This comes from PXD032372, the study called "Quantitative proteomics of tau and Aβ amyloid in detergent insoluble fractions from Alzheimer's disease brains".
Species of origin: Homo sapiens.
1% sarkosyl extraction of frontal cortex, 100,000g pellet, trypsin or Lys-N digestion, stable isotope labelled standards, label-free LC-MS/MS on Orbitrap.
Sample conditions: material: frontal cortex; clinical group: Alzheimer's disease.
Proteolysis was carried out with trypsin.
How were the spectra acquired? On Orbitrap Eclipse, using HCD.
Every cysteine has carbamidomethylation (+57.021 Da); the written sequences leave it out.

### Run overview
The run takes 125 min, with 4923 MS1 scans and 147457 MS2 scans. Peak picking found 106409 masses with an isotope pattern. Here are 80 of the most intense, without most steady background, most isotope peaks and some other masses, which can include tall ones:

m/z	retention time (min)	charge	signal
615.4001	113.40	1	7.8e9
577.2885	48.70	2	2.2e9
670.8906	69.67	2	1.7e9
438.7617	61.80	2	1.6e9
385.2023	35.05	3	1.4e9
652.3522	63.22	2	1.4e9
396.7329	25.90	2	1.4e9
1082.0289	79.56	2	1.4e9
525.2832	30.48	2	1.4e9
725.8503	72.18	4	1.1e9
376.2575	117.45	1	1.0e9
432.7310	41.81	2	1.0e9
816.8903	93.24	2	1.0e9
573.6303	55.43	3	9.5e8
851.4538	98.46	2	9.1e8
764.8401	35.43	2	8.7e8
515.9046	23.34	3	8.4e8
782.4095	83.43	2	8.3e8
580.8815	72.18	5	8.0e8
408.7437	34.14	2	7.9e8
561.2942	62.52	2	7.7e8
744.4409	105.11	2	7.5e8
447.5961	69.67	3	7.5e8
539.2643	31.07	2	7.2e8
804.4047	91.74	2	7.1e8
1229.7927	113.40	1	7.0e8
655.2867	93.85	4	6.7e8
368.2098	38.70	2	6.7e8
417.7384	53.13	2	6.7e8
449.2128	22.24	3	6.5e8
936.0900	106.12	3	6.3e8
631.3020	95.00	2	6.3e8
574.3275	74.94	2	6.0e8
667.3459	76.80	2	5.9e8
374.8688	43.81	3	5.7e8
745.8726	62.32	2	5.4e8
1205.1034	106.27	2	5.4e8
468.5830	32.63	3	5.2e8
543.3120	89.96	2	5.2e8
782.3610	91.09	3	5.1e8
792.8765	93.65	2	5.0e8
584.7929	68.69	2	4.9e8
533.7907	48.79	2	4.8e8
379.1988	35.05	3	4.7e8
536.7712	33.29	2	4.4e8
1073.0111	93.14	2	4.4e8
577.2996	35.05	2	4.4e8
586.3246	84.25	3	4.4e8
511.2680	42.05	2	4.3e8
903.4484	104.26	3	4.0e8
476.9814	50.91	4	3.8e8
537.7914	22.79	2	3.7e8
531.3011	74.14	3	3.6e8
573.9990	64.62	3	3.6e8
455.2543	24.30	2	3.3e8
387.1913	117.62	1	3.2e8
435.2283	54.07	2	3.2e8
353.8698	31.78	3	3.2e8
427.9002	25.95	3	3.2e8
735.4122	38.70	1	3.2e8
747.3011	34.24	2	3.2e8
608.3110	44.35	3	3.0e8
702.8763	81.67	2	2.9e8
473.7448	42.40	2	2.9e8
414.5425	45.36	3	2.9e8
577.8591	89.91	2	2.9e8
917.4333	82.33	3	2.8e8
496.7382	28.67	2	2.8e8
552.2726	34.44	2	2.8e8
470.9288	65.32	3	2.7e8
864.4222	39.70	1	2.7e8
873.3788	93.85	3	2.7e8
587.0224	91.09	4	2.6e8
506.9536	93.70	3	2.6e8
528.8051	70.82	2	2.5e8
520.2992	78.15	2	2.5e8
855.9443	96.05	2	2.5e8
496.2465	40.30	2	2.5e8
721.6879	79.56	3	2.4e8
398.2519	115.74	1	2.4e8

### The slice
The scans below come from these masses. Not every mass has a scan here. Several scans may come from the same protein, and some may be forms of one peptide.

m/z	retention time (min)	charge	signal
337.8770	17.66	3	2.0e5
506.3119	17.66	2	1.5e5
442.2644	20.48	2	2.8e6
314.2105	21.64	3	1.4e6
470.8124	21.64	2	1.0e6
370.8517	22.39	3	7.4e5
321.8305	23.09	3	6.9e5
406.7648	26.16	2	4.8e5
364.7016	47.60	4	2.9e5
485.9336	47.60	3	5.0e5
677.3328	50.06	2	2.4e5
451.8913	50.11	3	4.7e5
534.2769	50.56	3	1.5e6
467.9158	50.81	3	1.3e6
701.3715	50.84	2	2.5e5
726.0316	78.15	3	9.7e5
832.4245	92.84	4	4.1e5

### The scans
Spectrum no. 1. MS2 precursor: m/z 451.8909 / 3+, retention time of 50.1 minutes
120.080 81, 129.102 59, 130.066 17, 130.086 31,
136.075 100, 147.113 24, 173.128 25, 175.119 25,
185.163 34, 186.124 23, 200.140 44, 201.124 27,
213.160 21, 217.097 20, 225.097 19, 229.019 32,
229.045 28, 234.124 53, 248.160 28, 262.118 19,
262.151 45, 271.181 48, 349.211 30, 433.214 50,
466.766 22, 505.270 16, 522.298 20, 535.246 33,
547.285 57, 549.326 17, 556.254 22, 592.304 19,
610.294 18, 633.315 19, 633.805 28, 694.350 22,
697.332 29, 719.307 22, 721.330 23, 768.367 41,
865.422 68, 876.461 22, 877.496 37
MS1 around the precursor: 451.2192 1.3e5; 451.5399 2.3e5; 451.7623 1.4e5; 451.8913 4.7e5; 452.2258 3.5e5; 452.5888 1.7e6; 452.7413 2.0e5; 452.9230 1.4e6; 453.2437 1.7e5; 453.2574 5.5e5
Candidate peptides: {"NFNLPASHYYK": "confident"}
Protein: Kinase suppressor of Ras 2 (KSR2, Q6VAB6)
Peak identities:
136.075 Imm-Y
120.080 Imm-F
865.422 y(7)
129.102 y(1)-18
234.124 a(2)
433.214 y(7)^2
768.367 y(6)
130.086 y(1)-17
697.332 y(5)
147.113 y(1)
556.254 int. PASHY
262.118 b(2)
610.294 y(4)

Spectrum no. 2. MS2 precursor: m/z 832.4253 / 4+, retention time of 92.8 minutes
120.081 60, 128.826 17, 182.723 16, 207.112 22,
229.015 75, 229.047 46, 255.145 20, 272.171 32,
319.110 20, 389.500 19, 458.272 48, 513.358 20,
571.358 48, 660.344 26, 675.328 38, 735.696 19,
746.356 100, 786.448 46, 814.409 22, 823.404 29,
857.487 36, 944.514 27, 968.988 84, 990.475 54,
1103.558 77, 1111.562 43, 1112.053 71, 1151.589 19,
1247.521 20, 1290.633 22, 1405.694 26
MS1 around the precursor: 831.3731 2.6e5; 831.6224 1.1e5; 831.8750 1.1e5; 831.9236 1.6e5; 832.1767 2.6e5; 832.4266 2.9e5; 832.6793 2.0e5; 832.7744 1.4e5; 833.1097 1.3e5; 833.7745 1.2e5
Candidate peptides: {"SFFVGHAPFLPSTPPVHTEANFSANTLSVPR isolated at M+2": "probable"}
Protein: Kinase suppressor of Ras 2 (KSR2, Q6VAB6)
Peak identities:
746.356 b(7)
968.988 y(18)^2
1103.558 b(10)
120.081 Imm-F
990.475 b(9)
571.358 y(5)
458.272 y(4)
786.448 y(7)
1111.562 y(21)^2
675.328 b(6)
857.487 y(8)
272.171 y(2)
823.404 b(23)^3
944.514 y(9)
1405.694 y(13)
207.112 a(2)
255.145 y(2)-17

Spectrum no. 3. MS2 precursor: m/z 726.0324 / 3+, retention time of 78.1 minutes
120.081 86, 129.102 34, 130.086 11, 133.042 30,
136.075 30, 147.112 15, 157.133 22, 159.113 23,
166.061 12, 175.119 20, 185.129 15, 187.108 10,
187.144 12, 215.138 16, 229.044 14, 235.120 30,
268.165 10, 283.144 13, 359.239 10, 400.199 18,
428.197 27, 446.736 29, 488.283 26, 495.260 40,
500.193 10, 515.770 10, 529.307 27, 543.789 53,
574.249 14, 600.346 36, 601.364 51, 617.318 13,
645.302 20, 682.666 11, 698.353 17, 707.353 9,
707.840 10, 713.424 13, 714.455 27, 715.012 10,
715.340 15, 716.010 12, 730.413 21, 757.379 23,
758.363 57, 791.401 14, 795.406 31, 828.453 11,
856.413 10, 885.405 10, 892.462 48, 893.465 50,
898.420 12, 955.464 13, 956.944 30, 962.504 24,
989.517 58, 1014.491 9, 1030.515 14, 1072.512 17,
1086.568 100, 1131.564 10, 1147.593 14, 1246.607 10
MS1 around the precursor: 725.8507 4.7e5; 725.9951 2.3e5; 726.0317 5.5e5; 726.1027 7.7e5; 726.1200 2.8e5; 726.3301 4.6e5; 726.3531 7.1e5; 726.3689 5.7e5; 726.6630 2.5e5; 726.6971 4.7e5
Candidate peptides: {"LTVDAYPGLCPPPPLESGHR": "probable"}
Protein: Kinase suppressor of Ras 2 (KSR2, Q6VAB6)
Peak identities:
1086.568 y(10)
989.517 y(9)
543.789 y(10)^2
893.465 y(8) M+1
892.462 y(8)
495.260 y(9)^2
795.406 y(7)
136.075 Imm-Y
133.042 Imm-C(cam)
446.736 y(8)^2
428.197 int. PGLC
757.379 y(14)^2
175.119 y(1)
1072.512 b(10)-18
698.353 y(6)
215.138 b(2)
187.144 a(2)
268.165 int. PGL
1246.607 y(11)
Looks chimeric with: IVEFHHNHIGQTPAESDFQLLEIAR (4+, m/z 726.12): y(3) 359.239, y(4) 488.283, y(5) 601.364, b(8) 1014.491

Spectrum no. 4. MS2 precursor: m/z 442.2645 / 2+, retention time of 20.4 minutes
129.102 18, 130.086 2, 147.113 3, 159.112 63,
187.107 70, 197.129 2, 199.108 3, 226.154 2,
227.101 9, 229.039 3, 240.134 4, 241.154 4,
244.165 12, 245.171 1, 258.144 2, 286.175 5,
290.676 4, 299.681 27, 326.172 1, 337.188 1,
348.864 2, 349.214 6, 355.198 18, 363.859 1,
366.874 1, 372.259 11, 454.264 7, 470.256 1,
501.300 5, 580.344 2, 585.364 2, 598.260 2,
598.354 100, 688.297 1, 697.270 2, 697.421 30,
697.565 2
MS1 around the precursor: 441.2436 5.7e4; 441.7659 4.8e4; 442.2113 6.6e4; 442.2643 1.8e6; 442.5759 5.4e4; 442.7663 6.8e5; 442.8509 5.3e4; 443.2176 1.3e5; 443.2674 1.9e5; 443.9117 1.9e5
Candidate peptides: {"SVVPEKPK": "confident"}
Protein: Gamma-aminobutyric acid receptor subunit alpha-1 (GABRA1, P14867)
Peak identities:
598.354 y(5)
187.107 b(2)
159.112 a(2)
697.421 y(6)
299.681 y(5)^2
355.198 int. PEK
129.102 y(1)-18
244.165 y(2)
372.259 y(3)
227.101 int. PE
454.264 int. VPEK
349.214 y(6)^2
286.175 b(3)
501.300 y(4)
290.676 y(5)-18^2
240.134 int. EK-18
199.108 int. PE-28
147.113 y(1)
226.154 y(2)-18
258.144 int. EK
130.086 y(1)-17
197.129 int. VP
580.344 y(5)-18
326.172 int. VPE
337.188 int. PEK-18
245.171 y(2) M+1

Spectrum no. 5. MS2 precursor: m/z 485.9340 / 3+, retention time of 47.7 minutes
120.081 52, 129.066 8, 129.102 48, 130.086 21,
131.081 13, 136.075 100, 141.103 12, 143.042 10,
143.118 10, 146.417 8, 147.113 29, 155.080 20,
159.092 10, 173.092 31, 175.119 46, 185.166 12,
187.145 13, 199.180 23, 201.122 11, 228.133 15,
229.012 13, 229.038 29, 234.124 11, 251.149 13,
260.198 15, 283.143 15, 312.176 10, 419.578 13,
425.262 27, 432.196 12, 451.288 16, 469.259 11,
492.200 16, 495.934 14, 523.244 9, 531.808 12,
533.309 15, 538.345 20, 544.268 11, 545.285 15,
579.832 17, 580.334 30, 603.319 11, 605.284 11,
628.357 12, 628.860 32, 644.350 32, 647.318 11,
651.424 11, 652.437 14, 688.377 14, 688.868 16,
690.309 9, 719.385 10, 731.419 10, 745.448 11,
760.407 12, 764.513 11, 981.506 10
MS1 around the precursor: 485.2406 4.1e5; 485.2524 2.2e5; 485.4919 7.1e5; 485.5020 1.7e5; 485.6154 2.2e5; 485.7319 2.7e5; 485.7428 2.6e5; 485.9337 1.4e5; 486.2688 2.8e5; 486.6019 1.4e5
Candidate peptides: {"EAPPCHLLIIHR": "confident"}
Protein: Kinase suppressor of Ras 2 (KSR2, Q6VAB6)
Peak identities:
175.119 y(1)
173.092 a(2)
425.262 y(3)
538.345 y(4)
579.832 y(9)^2
451.288 y(7)^2
628.357 y(10)^2
764.513 y(6)
651.424 y(5)
312.176 y(2)

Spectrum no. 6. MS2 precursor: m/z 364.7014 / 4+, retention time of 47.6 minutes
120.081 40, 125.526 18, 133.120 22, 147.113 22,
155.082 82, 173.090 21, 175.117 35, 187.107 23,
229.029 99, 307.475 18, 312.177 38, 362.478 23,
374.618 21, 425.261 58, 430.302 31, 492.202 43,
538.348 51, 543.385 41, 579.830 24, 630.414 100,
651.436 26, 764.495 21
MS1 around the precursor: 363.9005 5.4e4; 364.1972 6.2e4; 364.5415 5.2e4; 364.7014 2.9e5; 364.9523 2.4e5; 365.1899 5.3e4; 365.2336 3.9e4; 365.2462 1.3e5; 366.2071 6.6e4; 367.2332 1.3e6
Same neutral mass as scan 5, in a different charge state and at about the same time. Recurring here: that scan's y(1), y(2), y(3), y(4), y(5) and y(9)^2.
Candidate peptides: {"EAPPCHLLIIHR": "confident"}
Protein: Kinase suppressor of Ras 2 (KSR2, Q6VAB6)
Peak identities:
425.261 y(3)
538.348 y(4)
492.202 int. PPCH
312.177 y(2)
175.117 y(1)
651.436 y(5)
579.830 y(9)^2
173.090 a(2)

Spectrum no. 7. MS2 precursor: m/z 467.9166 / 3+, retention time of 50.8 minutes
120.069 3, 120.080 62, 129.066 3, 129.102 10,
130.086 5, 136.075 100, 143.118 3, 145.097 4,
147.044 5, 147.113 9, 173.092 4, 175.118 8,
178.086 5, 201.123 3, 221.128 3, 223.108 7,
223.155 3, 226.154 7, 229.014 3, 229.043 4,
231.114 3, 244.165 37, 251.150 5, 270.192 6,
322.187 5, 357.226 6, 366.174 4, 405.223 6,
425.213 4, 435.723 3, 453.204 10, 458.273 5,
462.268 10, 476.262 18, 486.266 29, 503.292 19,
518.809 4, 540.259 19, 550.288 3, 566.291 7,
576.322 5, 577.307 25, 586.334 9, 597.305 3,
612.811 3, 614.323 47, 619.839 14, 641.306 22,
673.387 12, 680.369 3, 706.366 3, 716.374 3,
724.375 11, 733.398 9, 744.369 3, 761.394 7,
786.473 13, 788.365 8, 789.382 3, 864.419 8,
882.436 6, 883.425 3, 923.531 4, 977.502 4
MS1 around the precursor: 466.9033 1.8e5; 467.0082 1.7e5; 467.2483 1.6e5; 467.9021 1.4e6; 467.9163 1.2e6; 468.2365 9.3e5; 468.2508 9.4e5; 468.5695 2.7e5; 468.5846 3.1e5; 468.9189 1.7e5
Candidate peptides: {"YSDLHISQTLPK": "confident"}
Protein: Kinase suppressor of Ras 2 (KSR2, Q6VAB6)
Peak identities:
136.075 Imm-Y
244.165 y(2)
619.839 y(11)^2
786.473 y(7)
673.387 y(6)
462.268 y(8)^2
129.102 y(1)-18
147.113 y(1)
226.154 y(2)-18
223.108 a(2)
576.322 y(10)^2
130.086 y(1)-17
923.531 y(8)
366.174 int. DLH
518.809 y(9)^2
Looks chimeric with: RISEQFTAM(+15.99)FR (3+, m/z 467.90): y(1) 175.118, b(2) 270.192, y(2) 322.187, b(3) 357.226, b(4) 486.266, y(4) 540.259, b(5) 614.323, y(5) 641.306, b(6) 761.394

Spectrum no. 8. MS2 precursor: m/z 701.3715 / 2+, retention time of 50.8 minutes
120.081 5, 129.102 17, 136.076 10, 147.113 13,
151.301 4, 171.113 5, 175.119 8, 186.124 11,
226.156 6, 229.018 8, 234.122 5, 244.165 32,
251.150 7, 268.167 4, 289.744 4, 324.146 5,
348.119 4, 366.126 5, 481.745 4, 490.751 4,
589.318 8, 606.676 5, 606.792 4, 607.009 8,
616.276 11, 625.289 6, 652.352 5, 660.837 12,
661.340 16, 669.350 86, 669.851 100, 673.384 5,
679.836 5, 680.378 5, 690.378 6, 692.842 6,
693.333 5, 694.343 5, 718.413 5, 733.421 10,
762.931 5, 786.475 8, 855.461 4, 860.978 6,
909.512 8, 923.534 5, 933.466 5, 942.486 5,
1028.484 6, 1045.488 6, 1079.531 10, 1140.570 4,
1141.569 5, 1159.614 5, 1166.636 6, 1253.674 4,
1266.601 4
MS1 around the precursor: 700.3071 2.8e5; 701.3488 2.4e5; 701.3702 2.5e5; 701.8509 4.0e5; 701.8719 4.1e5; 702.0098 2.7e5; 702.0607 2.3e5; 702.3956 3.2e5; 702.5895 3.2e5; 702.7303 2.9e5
Same neutral mass as scan 7, in a different charge state and at about the same time. The peaks in common include scan 7's y(1), y(2), y(6), y(7) and y(8).
Candidate peptides: {"YSDLHISQTLPK": "confident"}
Protein: Kinase suppressor of Ras 2 (KSR2, Q6VAB6)
Peak identities:
244.165 y(2)
129.102 y(1)-18
147.113 y(1)
616.276 b(5)
136.076 Imm-Y
786.475 y(7)
226.156 y(2)-18
1028.484 b(9)-17
1045.488 b(9)
366.126 b(3)
923.534 y(8)
673.384 y(6)
1141.569 b(10)-17
1140.570 b(10)-18
348.119 b(3)-18

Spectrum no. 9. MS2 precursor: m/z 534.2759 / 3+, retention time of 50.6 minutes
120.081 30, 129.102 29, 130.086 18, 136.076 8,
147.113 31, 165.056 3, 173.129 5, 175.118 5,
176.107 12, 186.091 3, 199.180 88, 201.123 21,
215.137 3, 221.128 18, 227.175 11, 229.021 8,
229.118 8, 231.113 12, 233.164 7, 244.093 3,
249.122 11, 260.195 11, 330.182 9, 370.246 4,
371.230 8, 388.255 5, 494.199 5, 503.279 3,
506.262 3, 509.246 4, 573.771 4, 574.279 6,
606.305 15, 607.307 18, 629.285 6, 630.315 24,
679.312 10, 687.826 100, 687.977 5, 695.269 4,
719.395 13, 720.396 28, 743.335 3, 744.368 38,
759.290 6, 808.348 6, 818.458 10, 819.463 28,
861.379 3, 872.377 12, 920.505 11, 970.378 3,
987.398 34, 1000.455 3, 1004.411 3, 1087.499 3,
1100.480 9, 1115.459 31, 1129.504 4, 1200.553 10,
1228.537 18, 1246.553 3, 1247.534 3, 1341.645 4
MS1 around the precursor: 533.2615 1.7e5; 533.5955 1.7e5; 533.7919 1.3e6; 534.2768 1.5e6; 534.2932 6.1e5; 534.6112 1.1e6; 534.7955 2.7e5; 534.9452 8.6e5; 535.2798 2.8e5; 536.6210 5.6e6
Candidate peptides: {"LIDIERDNEDQLK": "confident"}
Protein: Kinase suppressor of Ras 2 (KSR2, Q6VAB6)
Peak identities:
687.826 y(11)^2
199.180 a(2)
744.368 y(12)^2
147.113 y(1)
129.102 y(1)-18
630.315 y(10)^2
201.123 int. ID-28
130.086 y(1)-17
260.195 y(2)
227.175 b(2)
679.312 y(11)-17^2
371.230 y(3)-17
229.118 int. ID
388.255 y(3)
370.246 y(3)-18
1341.645 b(11)
509.246 y(8)^2
1129.504 y(9)-17
573.771 y(9)^2
503.279 y(4)
1000.455 y(8)-17
244.093 int. NE
861.379 y(7)

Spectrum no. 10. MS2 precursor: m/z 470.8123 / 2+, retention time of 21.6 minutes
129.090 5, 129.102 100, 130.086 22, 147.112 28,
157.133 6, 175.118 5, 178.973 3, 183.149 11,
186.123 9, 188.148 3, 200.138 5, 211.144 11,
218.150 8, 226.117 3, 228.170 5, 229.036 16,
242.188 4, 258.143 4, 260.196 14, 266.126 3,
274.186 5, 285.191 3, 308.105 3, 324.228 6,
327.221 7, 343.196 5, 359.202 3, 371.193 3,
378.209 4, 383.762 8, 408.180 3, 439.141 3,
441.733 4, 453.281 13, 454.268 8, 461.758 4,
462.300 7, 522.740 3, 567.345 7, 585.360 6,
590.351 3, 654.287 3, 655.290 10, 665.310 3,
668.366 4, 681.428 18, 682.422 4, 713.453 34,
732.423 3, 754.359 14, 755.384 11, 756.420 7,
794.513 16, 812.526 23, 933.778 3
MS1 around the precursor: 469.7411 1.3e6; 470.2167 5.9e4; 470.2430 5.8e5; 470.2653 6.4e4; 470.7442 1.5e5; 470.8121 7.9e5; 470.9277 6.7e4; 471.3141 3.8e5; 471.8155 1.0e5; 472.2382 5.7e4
Candidate peptides: {"KVKDPLIK": "probable"}
Protein: Gamma-aminobutyric acid receptor subunit alpha-1 (GABRA1, P14867)
Peak identities:
129.102 y(1)-18
713.453 y(6)
147.112 y(1)
812.526 y(7)
130.086 y(1)-17
681.428 b(6)
794.513 b(7)
260.196 y(2)
453.281 b(4)-18
211.144 b(2)-17
454.268 b(4)-17
567.345 y(5)-18
462.300 precursor-17^2
324.228 int. PLI
585.360 y(5)
228.170 b(2)
343.196 int. VKD

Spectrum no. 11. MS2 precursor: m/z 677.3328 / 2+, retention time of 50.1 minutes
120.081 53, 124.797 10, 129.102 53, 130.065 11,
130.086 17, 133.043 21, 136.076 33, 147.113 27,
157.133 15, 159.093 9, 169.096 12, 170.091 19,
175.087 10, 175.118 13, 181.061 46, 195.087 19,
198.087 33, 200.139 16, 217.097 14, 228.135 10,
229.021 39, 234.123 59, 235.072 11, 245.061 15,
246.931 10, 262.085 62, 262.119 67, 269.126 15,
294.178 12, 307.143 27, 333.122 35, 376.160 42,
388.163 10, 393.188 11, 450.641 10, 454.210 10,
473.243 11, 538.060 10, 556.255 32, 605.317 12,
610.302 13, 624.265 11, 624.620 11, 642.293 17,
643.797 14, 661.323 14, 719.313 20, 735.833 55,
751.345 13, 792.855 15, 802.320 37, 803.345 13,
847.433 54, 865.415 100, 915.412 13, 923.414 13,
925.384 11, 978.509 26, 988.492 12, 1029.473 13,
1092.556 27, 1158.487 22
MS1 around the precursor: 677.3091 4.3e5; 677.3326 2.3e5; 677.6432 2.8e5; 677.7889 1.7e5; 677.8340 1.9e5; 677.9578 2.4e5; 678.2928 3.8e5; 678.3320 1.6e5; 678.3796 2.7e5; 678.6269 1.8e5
Same neutral mass as scan 1, at another charge and at about the same time. The peaks in common include scan 1's b(2), y(1), y(4) and y(7).
Candidate peptides: {"NFNLPASHYYK": "confident"}
Protein: Kinase suppressor of Ras 2 (KSR2, Q6VAB6)
Peak identities:
865.415 y(7)
262.119 b(2)
234.123 a(2)
129.102 y(1)-18
120.081 Imm-F
376.160 b(3)
136.076 Imm-Y
556.255 int. PASHY
1092.556 y(9)
147.113 y(1)
978.509 y(8)
719.313 int. PASHYY
130.086 y(1)-17
751.345 y(6)-17
610.302 y(4)
393.188 int. PASH
473.243 y(3)
388.163 int. SHY

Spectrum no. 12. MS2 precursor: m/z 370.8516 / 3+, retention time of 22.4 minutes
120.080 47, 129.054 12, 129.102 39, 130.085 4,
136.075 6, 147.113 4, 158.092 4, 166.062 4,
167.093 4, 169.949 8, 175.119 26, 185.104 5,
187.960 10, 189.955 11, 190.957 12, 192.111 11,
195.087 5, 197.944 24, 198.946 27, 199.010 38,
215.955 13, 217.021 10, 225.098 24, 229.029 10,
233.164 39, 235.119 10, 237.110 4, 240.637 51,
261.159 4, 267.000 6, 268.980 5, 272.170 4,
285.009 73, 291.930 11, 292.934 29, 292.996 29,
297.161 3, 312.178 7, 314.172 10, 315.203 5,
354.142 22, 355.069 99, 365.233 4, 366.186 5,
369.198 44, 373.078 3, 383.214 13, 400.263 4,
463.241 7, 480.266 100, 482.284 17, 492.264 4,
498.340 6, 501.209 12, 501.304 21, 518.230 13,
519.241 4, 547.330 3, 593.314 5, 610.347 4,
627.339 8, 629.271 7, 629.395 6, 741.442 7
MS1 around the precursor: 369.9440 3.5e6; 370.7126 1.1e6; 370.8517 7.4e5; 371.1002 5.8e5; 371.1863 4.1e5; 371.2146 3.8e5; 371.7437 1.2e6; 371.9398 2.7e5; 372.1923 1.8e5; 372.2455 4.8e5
Candidate peptides: {"SHEFQLGHR": "confident"}
Protein: Kinase suppressor of Ras 2 (KSR2, Q6VAB6)
Peak identities:
120.080 Imm-F
369.198 y(3)
175.119 y(1)
225.098 b(2)
354.142 b(3)
482.284 y(4)
501.209 b(4)
312.178 y(2)
629.271 b(5)
593.314 y(5)-17
185.104 y(3)^2
158.092 y(1)-17
610.347 y(5)
297.161 y(5)-17^2

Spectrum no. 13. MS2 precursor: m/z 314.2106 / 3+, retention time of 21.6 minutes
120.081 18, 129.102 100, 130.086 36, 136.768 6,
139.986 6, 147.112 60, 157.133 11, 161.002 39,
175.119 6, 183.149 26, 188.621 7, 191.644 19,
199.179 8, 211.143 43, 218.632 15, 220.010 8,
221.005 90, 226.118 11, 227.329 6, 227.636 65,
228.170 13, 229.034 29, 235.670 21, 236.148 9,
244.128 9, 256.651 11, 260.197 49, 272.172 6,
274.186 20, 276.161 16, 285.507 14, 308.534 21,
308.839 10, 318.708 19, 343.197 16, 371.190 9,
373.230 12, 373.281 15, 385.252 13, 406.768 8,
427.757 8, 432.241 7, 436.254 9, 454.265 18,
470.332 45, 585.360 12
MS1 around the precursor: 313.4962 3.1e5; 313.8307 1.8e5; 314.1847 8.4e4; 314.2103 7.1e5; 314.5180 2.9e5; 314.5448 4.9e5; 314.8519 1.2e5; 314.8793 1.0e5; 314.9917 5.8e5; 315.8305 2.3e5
Same neutral mass as scan 10, at another charge and at about the same time. Shared peaks include that scan's b(2), y(1), y(2) and y(5).
Candidate peptides: {"KVKDPLIK": "confident"}
Protein: Gamma-aminobutyric acid receptor subunit alpha-1 (GABRA1, P14867)
Peak identities:
129.102 y(1)-18
227.636 b(4)-17^2
147.112 y(1)
260.197 y(2)
470.332 y(4)
211.143 b(2)-17
130.086 y(1)-17
235.670 y(4)^2
308.534 precursor-17^3
454.265 b(4)-17
276.161 b(5)-17^2
343.197 int. VKD
373.281 y(3)
228.170 b(2)
585.360 y(5)
244.128 int. KD
236.148 b(4)^2
406.768 y(7)^2

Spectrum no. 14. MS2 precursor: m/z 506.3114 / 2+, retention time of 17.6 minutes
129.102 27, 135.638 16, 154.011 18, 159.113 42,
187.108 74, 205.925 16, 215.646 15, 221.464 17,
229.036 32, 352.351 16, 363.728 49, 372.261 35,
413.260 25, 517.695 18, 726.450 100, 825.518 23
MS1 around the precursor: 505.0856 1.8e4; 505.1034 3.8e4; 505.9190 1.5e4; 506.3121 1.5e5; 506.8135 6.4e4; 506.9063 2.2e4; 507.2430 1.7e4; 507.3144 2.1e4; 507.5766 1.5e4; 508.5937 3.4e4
Against scan 4, this peptide measures about 128.09 Da heavier. Shared peaks include that scan's b(2). Shifted by that mass, divided by the ion's charge: scan 4's y(2) to 372.261 (y(3) here), y(5) to 726.450 (y(6) here), y(5)^2 to 363.728 (y(6)^2 here), y(6) to 825.518 (y(7) here), y(6)^2 to 413.260 (y(7)^2 here).
Candidate peptides: {"SVVPEKPKK": "probable"}
Protein: Gamma-aminobutyric acid receptor subunit alpha-1 (GABRA1, P14867)
Peak identities:
726.450 y(6)
187.108 b(2)
363.728 y(6)^2
159.113 a(2)
372.261 y(3)
129.102 y(1)-18
413.260 y(7)^2
825.518 y(7)

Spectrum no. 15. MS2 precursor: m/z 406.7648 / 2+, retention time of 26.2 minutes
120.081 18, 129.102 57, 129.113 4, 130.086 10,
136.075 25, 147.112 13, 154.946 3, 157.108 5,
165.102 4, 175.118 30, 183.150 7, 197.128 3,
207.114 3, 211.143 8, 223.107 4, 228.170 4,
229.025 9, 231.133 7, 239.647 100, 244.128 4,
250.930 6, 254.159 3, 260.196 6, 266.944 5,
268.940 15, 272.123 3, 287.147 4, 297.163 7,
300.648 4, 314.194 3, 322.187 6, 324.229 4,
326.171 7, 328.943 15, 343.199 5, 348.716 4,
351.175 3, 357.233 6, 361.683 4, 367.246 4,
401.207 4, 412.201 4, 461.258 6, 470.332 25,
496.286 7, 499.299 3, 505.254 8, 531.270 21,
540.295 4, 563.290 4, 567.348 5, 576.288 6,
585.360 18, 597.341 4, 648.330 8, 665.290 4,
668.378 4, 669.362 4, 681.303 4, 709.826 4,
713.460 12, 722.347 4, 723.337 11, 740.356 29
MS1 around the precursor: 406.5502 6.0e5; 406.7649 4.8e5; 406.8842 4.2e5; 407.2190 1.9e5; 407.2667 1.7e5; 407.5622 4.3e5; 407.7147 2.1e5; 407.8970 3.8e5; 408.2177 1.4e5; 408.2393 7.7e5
Relative to scan 13, this peptide measures about 128.09 Da lighter. The peaks in common include scan 13's y(1), y(2), y(4) and y(5).
Candidate peptides: {"VKDPLIK": "probable"}
Protein: Gamma-aminobutyric acid receptor subunit alpha-1 (GABRA1, P14867)
Peak identities:
129.102 y(1)-18
470.332 y(4)
585.360 y(5)
147.112 y(1)
713.460 y(6)
130.086 y(1)-17
211.143 b(2)-17
326.171 b(3)-17
260.196 y(2)
357.233 y(6)^2
567.348 y(5)-18
343.199 b(3)
348.716 y(6)-17^2
228.170 b(2)

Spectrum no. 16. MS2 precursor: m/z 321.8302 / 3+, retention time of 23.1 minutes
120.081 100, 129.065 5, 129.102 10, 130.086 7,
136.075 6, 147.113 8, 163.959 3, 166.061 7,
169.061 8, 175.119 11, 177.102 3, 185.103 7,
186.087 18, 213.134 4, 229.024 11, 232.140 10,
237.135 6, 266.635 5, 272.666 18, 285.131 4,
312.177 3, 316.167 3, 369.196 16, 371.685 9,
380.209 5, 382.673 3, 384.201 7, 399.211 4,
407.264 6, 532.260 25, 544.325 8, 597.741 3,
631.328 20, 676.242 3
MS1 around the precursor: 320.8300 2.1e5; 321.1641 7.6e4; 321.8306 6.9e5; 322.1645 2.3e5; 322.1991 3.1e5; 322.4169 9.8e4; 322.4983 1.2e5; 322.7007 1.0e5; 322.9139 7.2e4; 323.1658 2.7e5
Candidate peptides: {"FGQVYHGR": "confident"}
Protein: Kinase suppressor of Ras 2 (KSR2, Q6VAB6)
Peak identities:
120.081 Imm-F
532.260 y(4)
631.328 y(5)
186.087 int. GQ
369.196 y(3)
175.119 y(1)
232.140 y(2)
371.685 y(6)-17^2
185.103 y(3)^2
136.075 Imm-Y
266.635 y(4)^2
177.102 a(2)
316.167 y(5)^2

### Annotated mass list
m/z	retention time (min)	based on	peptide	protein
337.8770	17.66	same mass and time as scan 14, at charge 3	SVVPEKPKK	GABRA1
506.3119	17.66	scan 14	SVVPEKPKK	GABRA1
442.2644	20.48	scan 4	SVVPEKPK	GABRA1
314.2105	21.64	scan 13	KVKDPLIK	GABRA1
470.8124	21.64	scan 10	KVKDPLIK	GABRA1
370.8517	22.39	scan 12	SHEFQLGHR	KSR2
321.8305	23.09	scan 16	FGQVYHGR	KSR2
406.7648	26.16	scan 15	VKDPLIK	GABRA1
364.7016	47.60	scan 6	EAPPCHLLIIHR	KSR2
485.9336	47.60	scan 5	EAPPCHLLIIHR	KSR2
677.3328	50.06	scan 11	NFNLPASHYYK	KSR2
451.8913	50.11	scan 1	NFNLPASHYYK	KSR2
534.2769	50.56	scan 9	LIDIERDNEDQLK	KSR2
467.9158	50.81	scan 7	YSDLHISQTLPK	KSR2
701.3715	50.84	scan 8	YSDLHISQTLPK	KSR2
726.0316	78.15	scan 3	LTVDAYPGLCPPPPLESGHR	KSR2
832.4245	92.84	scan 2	SFFVGHAPFLPSTPPVHTEANFSANTLSVPR isolated at M+2	KSR2

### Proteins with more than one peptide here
- Scans 1, 2, 3, 5, 6, 7, 8, 9, 11, 12 and 16: 8 peptides of Kinase suppressor of Ras 2 (KSR2, Q6VAB6). These scans cover residues 227-246, 313-321, 367-397, 452-463, 489-500, 558-568, 677-684 and 693-705 of its 950 residues.
- Scans 4, 10, 13, 14 and 15: 4 peptides of Gamma-aminobutyric acid receptor subunit alpha-1 (GABRA1, P14867). These scans cover residues 348-363 of its 456 residues.